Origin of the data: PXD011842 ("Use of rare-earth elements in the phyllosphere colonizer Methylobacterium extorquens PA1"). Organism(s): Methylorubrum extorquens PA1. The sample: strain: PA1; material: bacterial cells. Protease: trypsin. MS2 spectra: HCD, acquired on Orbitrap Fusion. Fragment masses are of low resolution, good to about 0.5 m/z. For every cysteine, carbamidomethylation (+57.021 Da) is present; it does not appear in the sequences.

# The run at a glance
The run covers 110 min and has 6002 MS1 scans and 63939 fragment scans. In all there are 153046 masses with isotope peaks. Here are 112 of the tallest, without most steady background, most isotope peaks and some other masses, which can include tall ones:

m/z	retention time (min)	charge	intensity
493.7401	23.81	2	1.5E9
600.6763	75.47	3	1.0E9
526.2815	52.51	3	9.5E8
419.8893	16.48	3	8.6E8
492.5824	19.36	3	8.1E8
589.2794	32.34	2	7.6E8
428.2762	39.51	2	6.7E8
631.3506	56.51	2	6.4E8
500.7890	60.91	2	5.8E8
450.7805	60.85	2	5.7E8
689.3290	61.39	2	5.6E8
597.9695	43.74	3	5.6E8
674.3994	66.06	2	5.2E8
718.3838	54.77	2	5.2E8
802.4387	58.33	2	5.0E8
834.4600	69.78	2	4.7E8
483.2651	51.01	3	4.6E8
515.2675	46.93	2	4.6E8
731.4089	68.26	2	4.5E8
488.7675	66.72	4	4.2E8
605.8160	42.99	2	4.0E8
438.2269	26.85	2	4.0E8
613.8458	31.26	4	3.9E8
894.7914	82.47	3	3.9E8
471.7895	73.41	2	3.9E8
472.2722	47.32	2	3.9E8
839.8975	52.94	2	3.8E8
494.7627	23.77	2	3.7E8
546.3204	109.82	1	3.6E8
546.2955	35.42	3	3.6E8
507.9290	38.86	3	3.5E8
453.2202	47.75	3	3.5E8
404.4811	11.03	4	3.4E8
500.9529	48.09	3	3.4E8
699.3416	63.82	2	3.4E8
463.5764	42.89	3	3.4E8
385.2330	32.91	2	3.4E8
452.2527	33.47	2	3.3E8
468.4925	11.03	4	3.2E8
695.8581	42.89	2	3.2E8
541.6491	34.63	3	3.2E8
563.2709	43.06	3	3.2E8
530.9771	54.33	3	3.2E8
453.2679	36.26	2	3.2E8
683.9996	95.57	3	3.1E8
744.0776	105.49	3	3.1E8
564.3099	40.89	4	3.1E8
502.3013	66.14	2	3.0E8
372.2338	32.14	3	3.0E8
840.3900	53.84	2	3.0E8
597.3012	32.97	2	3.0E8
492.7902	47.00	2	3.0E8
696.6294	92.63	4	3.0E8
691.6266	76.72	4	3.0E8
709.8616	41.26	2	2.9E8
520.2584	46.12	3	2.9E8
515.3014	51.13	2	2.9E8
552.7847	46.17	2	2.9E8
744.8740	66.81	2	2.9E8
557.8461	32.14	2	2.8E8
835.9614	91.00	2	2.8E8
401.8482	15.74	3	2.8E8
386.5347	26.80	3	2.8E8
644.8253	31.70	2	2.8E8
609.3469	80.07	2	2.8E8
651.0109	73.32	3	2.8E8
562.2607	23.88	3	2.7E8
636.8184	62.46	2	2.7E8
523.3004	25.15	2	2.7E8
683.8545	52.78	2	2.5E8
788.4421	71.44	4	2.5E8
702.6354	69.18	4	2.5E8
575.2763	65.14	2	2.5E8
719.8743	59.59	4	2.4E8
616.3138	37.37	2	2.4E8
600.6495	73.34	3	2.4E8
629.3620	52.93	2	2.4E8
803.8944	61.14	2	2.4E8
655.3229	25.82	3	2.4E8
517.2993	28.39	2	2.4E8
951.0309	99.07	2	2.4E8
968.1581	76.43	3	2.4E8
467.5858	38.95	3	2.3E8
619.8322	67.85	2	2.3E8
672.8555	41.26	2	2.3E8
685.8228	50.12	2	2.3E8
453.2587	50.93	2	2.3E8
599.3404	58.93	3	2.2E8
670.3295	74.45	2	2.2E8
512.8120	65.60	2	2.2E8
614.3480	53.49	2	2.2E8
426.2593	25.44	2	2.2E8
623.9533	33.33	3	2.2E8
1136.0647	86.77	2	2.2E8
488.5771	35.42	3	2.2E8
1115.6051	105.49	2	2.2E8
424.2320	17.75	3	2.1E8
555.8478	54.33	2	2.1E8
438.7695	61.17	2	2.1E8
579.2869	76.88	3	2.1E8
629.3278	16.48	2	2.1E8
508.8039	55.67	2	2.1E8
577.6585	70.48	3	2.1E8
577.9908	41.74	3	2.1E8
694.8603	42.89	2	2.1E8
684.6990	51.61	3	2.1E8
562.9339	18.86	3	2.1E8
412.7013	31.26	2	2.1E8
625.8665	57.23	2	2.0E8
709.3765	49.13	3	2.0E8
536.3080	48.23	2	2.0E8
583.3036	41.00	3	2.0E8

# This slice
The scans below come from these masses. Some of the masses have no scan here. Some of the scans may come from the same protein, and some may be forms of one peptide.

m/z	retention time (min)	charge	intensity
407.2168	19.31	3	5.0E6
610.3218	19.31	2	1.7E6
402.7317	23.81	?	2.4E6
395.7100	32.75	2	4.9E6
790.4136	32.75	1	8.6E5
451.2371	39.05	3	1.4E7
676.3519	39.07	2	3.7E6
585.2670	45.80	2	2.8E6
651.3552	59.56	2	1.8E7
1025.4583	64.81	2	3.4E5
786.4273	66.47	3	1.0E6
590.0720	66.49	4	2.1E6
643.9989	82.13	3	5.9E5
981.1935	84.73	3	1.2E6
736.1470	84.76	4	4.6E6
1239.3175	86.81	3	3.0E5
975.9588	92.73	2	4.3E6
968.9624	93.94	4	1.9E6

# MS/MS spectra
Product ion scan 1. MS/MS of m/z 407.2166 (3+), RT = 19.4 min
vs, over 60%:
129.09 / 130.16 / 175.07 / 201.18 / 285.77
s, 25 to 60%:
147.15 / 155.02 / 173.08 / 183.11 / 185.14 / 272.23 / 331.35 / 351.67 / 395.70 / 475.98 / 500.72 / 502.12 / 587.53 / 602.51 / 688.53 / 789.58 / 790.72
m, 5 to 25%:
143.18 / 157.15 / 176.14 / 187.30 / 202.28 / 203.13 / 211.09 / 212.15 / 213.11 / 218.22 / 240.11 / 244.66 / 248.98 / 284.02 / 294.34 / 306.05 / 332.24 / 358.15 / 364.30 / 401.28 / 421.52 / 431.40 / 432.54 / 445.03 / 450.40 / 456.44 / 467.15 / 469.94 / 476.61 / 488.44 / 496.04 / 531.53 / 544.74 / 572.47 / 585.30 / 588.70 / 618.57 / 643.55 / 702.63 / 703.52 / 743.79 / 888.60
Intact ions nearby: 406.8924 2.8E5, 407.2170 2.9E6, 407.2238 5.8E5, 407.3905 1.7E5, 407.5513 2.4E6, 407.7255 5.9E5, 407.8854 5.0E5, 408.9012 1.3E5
Annotation: 147.15: y1 | 218.22: y2 | 331.35: y3 | 587.53: y5 | 294.34: y5++ | 702.63: y6 | 351.67: y6++ | 789.58: y7 | 395.70: y7++ | 888.60: y8 | 445.03: y8++ | 203.13: b2 | 431.40: b4 | 502.12: b9++ | 129.09: y1-H2O | 185.14: b2-H2O | 175.07: a2
Putative peptide: MAEVSDQKIAK (prob. 0.99)

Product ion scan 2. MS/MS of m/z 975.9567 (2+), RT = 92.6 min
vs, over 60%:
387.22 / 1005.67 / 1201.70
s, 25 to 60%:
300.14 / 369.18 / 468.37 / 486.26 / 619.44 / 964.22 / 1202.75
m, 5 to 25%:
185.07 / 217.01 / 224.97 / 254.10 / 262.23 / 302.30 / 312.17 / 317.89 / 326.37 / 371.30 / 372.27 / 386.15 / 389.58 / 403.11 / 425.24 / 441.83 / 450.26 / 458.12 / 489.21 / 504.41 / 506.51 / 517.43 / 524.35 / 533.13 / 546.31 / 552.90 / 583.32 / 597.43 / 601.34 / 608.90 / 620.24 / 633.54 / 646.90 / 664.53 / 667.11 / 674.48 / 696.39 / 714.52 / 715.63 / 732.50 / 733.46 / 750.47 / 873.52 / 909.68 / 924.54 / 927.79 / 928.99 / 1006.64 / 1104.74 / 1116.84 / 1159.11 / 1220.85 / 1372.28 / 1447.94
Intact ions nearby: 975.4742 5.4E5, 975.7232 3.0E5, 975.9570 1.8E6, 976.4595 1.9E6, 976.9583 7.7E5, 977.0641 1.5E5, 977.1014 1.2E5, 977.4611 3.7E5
Annotation: 262.23: y2 | 517.43: y5 | 1005.67: y9 | 1104.74: y10 | 552.90: y10++ | 1201.70: y11 | 667.11: y12++ | 1447.94: y13 | 504.41: b5 | 619.44: b6 | 750.47: b7 | 909.68: y17-H2O++ | 300.14: b3-H2O | 387.22: b4-H2O | 486.26: b5-H2O | 732.50: b7-H2O | 601.34: b6-H2O or y11++ | 620.24: b6 13C | 1006.64: y9 13C | 1202.75: y11 13C
Putative peptide: DTTSVDMPVPDFEAAISR (prob. 0.99)

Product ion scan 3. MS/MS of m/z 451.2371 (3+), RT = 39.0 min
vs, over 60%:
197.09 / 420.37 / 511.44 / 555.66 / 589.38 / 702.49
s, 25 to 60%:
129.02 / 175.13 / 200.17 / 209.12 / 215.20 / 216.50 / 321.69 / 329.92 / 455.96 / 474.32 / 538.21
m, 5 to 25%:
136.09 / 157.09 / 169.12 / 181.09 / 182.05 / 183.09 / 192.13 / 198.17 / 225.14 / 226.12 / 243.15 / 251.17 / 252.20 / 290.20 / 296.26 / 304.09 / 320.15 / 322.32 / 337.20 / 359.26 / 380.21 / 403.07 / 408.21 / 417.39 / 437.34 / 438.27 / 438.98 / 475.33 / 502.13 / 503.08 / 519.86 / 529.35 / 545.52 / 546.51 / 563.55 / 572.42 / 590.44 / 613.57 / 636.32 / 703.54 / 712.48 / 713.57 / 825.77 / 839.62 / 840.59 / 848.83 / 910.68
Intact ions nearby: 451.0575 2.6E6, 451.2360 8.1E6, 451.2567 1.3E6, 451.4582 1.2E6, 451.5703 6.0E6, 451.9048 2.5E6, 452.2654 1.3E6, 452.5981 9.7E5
Annotation: 175.13: y1 | 290.20: y2 | 474.32: y4 | 589.38: y5 | 702.49: y6 | 839.62: y7 | 420.37: y7++ | 910.68: y8 | 455.96: y8++ | 519.86: y9++ | 555.66: y10++ | 243.15: b2 | 157.09: y1-H2O | 572.42: y5-NH3 | 546.51: y10-H2O++ | 225.14: b2-H2O | 296.26: b3-H2O | 215.20: a2 | 590.44: y5 13C | 703.54: y6 13C | 840.59: y7 13C
Putative peptide: EIAQAHLDAIDR (prob. 0.99)

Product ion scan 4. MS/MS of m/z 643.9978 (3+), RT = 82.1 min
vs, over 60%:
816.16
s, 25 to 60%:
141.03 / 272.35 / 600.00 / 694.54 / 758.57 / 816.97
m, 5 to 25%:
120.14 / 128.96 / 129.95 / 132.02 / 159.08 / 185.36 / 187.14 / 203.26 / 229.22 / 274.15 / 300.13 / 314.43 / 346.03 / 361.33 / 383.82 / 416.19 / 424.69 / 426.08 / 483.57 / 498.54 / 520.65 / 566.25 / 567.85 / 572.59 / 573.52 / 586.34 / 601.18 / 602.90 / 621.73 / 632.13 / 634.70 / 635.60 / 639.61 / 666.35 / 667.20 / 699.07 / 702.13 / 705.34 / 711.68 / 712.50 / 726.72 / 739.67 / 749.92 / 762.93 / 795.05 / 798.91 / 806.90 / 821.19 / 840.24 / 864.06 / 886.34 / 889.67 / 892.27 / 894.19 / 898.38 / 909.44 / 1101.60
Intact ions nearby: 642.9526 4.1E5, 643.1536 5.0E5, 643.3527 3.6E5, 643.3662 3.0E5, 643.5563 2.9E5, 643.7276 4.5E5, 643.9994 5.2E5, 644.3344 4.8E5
Annotation: 361.33: y3 | 572.59: y10++ | 666.35: y12++ | 694.54: y13++ | 758.57: y14++ | 816.16: y15++ | 909.44: y16++ | 300.13: b2 | 128.96: y1-H2O | 159.08: imm(W)
Putative peptide: LWDQGADWLREAGATIK (prob. 0.95)

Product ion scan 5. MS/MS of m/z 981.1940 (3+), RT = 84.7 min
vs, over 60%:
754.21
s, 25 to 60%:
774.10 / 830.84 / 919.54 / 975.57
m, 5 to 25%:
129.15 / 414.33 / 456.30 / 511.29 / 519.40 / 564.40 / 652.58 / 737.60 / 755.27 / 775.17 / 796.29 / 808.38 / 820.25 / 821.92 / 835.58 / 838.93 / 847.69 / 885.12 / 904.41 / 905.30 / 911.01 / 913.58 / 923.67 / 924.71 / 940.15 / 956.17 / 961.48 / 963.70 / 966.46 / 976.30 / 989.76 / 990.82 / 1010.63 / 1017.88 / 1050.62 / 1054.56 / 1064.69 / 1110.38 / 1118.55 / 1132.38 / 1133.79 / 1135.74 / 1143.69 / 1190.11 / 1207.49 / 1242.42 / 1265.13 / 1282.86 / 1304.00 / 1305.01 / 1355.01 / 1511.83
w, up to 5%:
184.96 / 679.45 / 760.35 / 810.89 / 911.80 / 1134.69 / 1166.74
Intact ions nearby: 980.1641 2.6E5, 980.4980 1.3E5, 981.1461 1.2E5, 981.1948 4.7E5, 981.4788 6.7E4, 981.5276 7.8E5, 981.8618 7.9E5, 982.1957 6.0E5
Annotation: 564.40: y6 | 679.45: y7 | 835.58: y9 | 963.70: y10 | 1064.69: y11 | 1135.74: y12 | 1282.86: y13 | 820.25: y16++ | 961.48: y19++ | 1265.13: y25++ | 919.54: y27+++ | 414.33: b4 | 923.67: b9 | 1133.79: b11 | 1304.00: b13 | 652.58: b13++ | 774.10: b15++ | 830.84: b16++ | 904.41: b17++ | 1054.56: b20++ | 1132.38: b22++ | 1190.11: b23++ | 1355.01: b27++ | 129.15: y1-H2O | 1207.49: y24-H2O++ | 975.57: precursor-H2O+++ | 924.71: b9 13C | 1134.69: b11 13C | 1305.01: b13 13C
Putative peptide: GEARPLEGLPLGIKDLFATQGVDTTAGSK (prob. 0.99)

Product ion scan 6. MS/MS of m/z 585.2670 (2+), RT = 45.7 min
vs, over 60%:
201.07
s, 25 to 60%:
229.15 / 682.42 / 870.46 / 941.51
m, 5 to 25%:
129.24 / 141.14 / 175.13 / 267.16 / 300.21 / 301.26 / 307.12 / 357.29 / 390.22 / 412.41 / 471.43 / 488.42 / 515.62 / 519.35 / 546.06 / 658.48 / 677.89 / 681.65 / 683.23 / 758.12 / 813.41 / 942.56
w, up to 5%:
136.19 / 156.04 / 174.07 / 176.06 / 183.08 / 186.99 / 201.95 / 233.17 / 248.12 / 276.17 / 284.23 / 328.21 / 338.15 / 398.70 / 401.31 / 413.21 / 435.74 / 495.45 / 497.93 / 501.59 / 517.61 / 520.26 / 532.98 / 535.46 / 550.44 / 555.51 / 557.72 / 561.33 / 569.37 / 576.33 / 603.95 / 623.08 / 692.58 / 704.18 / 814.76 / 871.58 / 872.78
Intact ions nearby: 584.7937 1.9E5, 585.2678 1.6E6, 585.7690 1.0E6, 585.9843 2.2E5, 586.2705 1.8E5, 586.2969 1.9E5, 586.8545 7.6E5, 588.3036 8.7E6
Annotation: 175.13: y1 | 276.17: y2 | 390.22: y3 | 519.35: y4 | 682.42: y5 | 813.41: y6 | 870.46: y7 | 941.51: y8 | 229.15: b2 | 300.21: b3 | 357.29: b4 | 488.42: b5 | 201.07: a2 | 136.19: imm(Y) | 520.26: y4 13C | 683.23: y5 13C | 871.58: y7 13C | 942.56: y8 13C
Putative peptide: DIAGMYENTR (prob. 0.99)

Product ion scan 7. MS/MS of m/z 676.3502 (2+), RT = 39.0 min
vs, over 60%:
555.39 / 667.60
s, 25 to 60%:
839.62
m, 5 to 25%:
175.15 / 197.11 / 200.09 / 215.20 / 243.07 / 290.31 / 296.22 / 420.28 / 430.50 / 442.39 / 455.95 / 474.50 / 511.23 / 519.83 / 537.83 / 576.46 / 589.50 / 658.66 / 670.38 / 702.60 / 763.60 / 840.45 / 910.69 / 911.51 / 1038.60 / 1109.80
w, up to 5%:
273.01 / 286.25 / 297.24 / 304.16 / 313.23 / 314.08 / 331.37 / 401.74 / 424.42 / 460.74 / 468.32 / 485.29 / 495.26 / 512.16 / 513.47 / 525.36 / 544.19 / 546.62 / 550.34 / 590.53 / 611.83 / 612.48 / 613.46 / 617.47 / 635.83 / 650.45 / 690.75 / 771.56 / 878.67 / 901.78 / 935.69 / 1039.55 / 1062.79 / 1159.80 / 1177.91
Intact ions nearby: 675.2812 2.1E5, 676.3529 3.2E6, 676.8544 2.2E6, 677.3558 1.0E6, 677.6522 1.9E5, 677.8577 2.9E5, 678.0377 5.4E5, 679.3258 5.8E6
Same neutral mass as scan 3, at another charge and at about the same time. The peaks in common include that scan's y5, y6, y7, y7++, y8, y8++, y9++ and y10++.
Annotation: 175.15: y1 | 290.31: y2 | 474.50: y4 | 589.50: y5 | 702.60: y6 | 839.62: y7 | 420.28: y7++ | 910.69: y8 | 455.95: y8++ | 519.83: y9++ | 1109.80: y10 | 555.39: y10++ | 442.39: b4 | 513.47: b5 | 650.45: b6 | 763.60: b7 | 878.67: b8 | 1062.79: b10 | 511.23: y9-H2O++ | 424.42: b4-H2O | 1159.80: b11-H2O | 215.20: a2 | 286.25: a3 | 667.60: precursor-H2O++ | 590.53: y5 13C | 840.45: y7 13C | 911.51: y8 13C
Putative peptide: EIAQAHLDAIDR (prob. 0.99)

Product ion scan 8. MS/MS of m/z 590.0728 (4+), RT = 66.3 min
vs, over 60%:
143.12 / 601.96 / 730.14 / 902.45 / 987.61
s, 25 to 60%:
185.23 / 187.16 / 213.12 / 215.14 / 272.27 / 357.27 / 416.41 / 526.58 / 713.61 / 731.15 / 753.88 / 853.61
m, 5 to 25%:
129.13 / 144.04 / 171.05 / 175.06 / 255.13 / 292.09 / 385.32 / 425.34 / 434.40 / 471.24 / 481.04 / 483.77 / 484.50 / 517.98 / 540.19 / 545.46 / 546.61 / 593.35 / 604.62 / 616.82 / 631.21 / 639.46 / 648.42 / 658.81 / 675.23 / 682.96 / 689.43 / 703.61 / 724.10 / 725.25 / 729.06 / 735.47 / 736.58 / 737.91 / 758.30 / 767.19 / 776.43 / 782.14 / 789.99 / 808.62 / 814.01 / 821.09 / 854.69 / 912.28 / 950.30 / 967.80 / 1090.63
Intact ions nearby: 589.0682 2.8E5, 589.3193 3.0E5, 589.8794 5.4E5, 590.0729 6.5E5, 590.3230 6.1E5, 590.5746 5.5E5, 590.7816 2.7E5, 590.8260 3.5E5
Annotation: 175.06: y1 | 416.41: y3 | 545.46: y4 | 713.61: y6 | 853.61: y14++ | 902.45: y15++ | 601.96: y15+++ | 730.14: y19+++ | 171.05: b2 | 272.27: b3 | 385.32: b4 | 729.06: b13++ | 143.12: a2 | 357.27: y6++ or a4
Putative peptide: GLTIGIPKEYRVEGMPAEIQR (prob. 0.95)

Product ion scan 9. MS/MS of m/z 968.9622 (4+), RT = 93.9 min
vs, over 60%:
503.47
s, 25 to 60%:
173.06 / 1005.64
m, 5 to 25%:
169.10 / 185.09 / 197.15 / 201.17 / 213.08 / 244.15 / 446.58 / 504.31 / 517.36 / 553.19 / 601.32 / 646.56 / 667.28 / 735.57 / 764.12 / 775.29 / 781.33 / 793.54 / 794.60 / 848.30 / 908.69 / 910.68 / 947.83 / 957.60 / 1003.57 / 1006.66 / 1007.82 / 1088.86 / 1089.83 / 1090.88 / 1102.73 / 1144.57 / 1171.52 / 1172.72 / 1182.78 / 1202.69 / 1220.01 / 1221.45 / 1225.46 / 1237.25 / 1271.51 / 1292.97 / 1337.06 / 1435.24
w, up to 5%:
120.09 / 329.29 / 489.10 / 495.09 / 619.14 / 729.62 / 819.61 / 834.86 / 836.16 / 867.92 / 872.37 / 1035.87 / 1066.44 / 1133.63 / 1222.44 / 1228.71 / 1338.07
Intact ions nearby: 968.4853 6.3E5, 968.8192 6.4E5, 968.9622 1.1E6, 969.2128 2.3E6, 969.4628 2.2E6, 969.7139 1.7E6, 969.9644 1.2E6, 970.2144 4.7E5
Against scan 2, the neutral mass is about 1921.92 Da heavier. Recurring here: that scan's y5, y9 and y10++.
Annotation: 517.36: y5 | 646.56: y6 | 793.54: y7 | 908.69: y8 | 1005.64: y9 | 503.47: y9++ | 553.19: y10++ | 601.32: y11++ | 867.92: y16++ | 1102.73: y20++ | 1228.71: y22++ | 1292.97: y24++ | 201.17: b2 | 329.29: b3 | 1271.51: b24++ | 1337.06: b25++ | 244.15: y2-H2O | 173.06: a2 | 120.09: imm(F) | 794.60: y7 13C | 1006.66: y9 13C
Putative peptide: TVQDCAILLGSMAGHDPRDTTSVDMPVPDFEAAISR (prob. 0.90)

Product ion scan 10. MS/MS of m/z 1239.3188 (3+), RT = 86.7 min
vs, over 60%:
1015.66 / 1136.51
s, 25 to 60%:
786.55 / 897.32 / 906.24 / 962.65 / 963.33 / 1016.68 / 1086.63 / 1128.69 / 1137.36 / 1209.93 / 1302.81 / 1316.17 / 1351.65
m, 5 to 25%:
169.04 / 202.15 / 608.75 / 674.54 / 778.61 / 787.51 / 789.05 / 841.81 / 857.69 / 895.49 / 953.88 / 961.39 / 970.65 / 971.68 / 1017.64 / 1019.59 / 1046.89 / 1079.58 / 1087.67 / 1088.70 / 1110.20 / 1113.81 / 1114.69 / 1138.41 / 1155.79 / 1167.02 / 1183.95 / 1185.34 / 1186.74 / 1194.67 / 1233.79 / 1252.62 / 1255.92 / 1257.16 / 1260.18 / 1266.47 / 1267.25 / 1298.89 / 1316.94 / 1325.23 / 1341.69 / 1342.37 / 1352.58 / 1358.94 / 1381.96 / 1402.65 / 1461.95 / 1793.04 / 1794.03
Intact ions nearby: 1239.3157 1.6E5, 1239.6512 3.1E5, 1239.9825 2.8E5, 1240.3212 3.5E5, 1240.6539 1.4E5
Annotation: 1015.66: y10 | 1086.63: y11 | 1298.89: y13 | 1461.95: y14 | 1793.04: y17 | 1185.34: y22++ | 1358.94: y25++ | 1402.65: y26++ | 1113.81: b11 | 789.05: b15++ | 906.24: b17++ | 962.65: b18++ | 1046.89: b20++ | 1209.93: b22++ | 1266.47: b23++ | 1316.17: b24++ | 1351.65: b25++ | 1342.37: b25-H2O++ | 674.54: b13++ or b19+++ | 895.49: b9-H2O or b25-H2O+++ | 897.32: y17++ or b17-H2O++ | 953.88: y18++ or b18-H2O++ | 1016.68: y10 13C | 1087.67: y11 13C
Putative peptide: EAGATIKEISLPHTQYALPAYYIVAPAEASSNLAR (prob. 0.90)

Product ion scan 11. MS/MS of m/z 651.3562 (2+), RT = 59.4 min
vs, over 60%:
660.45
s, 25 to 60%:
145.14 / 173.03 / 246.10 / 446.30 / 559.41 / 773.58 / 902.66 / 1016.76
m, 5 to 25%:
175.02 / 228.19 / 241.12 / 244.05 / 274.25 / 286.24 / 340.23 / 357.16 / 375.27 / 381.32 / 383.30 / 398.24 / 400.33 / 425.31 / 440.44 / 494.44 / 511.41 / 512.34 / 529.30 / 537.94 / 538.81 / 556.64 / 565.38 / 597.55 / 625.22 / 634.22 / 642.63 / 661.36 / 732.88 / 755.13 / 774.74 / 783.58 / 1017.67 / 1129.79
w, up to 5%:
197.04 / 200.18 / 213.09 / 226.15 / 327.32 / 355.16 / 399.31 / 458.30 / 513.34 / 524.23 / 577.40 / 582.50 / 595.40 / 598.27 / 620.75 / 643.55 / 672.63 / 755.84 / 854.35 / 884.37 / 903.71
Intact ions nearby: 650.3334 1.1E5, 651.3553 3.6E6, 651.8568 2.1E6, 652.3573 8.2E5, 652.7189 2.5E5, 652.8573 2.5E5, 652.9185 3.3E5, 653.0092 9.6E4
Annotation: 175.02: y1 | 246.10: y2 | 375.27: y3 | 446.30: y4 | 559.41: y5 | 660.45: y6 | 773.58: y7 | 902.66: y8 | 1016.76: y9 | 1129.79: y10 | 565.38: y10++ | 173.03: b2 | 286.24: b3 | 400.33: b4 | 529.30: b5 | 228.19: y2-H2O | 383.30: b4-NH3 | 511.41: b5-H2O | 512.34: b5-NH3 | 145.14: a2 | 642.63: precursor-H2O++ | 513.34: b5-NH3 13C | 661.36: y6 13C | 774.74: y7 13C | 903.71: y8 13C | 1017.67: y9 13C
Putative peptide: TALNELTLAEAR (prob. 0.99)

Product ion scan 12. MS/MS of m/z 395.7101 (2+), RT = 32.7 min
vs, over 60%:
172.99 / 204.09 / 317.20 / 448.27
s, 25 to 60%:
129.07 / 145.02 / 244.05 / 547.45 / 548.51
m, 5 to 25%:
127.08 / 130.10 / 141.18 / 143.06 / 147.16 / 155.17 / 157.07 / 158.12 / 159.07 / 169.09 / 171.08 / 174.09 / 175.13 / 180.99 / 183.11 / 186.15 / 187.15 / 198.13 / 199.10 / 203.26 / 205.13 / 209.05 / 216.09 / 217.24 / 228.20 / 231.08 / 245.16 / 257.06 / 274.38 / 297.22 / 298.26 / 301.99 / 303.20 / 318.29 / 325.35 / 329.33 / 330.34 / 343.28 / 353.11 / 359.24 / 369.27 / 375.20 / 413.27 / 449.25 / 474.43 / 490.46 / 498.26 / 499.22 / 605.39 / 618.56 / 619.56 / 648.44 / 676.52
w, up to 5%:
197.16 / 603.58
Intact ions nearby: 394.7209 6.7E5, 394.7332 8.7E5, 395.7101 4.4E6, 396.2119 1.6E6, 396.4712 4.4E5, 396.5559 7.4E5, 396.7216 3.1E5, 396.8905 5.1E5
Annotation: 147.16: y1 | 204.09: y2 | 317.20: y3 | 448.27: y4 | 547.45: y5 | 172.99: b2 | 244.05: b3 | 343.28: b4 | 129.07: y1-H2O | 186.15: y2-H2O | 145.02: a2 | 216.09: a3 | 449.25: y4 13C
Putative peptide: DGAVMLGK (prob. 0.99)

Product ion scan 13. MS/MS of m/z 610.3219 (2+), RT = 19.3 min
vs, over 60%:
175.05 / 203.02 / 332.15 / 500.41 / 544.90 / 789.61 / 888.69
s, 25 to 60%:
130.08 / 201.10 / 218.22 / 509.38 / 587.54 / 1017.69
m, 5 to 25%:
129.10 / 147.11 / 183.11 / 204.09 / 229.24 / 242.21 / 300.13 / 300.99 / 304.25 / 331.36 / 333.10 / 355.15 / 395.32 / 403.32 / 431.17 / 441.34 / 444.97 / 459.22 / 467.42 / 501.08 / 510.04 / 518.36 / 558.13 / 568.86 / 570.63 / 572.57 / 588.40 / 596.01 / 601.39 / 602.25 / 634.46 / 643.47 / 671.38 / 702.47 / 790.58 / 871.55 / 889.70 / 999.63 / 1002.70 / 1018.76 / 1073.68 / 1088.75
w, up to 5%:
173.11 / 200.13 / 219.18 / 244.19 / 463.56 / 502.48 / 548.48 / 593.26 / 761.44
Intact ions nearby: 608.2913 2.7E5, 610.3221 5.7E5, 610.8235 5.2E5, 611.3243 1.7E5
Same neutral mass as scan 1, in a different charge state and at about the same time. The peaks in common include that scan's y2, y3, y5, y6, y7, y7++, y8 and y8++.
Annotation: 147.11: y1 | 218.22: y2 | 331.36: y3 | 459.22: y4 | 587.54: y5 | 702.47: y6 | 789.61: y7 | 395.32: y7++ | 888.69: y8 | 444.97: y8++ | 1017.69: y9 | 509.38: y9++ | 1088.75: y10 | 544.90: y10++ | 203.02: b2 | 332.15: b3 | 431.17: b4 | 518.36: b5 | 761.44: b7 | 1002.70: b9 | 1073.68: b10 | 129.10: y1-H2O | 130.08: y1-NH3 | 200.13: y2-H2O | 201.10: y2-NH3 | 441.34: y4-H2O | 999.63: y9-H2O | 175.05: a2 | 304.25: a3 | 403.32: a4 | 500.41: b5-H2O or y9-H2O++ | 871.55: b8-H2O or y8-NH3 | 601.39: precursor-H2O++ | 588.40: y5 13C | 790.58: y7 13C | 889.70: y8 13C | 1018.76: y9 13C
Putative peptide: MAEVSDQKIAK (prob. 0.99)

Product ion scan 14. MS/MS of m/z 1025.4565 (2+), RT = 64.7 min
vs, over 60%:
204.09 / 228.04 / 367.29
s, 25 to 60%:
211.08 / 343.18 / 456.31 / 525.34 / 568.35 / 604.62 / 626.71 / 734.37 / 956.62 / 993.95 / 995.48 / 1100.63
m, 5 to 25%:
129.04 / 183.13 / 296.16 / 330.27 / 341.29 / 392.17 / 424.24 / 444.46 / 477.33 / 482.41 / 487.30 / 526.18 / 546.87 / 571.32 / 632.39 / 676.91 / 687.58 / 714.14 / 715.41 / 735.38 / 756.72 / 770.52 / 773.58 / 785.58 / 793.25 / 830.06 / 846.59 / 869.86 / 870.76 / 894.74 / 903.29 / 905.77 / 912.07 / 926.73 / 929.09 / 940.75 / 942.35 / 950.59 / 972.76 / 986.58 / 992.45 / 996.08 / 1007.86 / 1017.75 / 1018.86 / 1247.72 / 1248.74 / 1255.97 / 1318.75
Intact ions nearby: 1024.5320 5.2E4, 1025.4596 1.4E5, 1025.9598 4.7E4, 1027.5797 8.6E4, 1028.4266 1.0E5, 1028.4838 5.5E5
Annotation: 204.09: y2 | 367.29: y3 | 525.34: y5 | 956.62: y9 | 1100.63: y11 | 1247.72: y12 | 1318.75: y13 | 912.07: y17++ | 228.04: b2 | 341.29: b3 | 456.31: b4 | 950.59: b8 | 211.08: b2-NH3 | 568.35: b5-NH3 | 715.41: b6-NH3 | 785.58: b7-H2O
Putative peptide: LNLDEFAM(+15.99)GSSNETSAYGK (prob. 0.99)

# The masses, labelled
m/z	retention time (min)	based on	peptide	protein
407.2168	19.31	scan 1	MAEVSDQKIAK	gatA
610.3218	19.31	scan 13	MAEVSDQKIAK	gatA
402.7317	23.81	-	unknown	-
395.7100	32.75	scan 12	DGAVMLGK	gatA
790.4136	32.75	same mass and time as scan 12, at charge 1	DGAVMLGK	gatA
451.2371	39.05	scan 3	EIAQAHLDAIDR	gatA
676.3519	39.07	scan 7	EIAQAHLDAIDR	gatA
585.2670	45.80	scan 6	DIAGMYENTR	gatA
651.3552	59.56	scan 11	TALNELTLAEAR	gatA
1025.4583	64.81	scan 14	LNLDEFAM(+15.99)GSSNETSAYGK	gatA
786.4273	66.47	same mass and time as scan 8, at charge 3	GLTIGIPKEYRVEGMPAEIQR	gatA
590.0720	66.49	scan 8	GLTIGIPKEYRVEGMPAEIQR	gatA
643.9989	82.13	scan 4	LWDQGADWLREAGATIK	gatA
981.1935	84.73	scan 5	GEARPLEGLPLGIKDLFATQGVDTTAGSK	gatA
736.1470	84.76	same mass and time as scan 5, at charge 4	GEARPLEGLPLGIKDLFATQGVDTTAGSK	gatA
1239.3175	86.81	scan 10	EAGATIKEISLPHTQYALPAYYIVAPAEASSNLAR	gatA
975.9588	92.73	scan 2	DTTSVDMPVPDFEAAISR	gatA
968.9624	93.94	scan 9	TVQDCAILLGSMAGHDPRDTTSVDMPVPDFEAAISR	gatA

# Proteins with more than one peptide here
- Scans 1, 2, 3, 4, 5, 6, 7, 8, 9, 10, 11, 12, 13 and 14: 12 peptides of Glutamyl-tRNA(Gln) amidotransferase subunit A (gatA, A9W748, Methylorubrum extorquens). These scans cover residues 2-13, 25-36, 54-93, 113-139, 223-258, 262-327 and 341-350 of its 493 residues.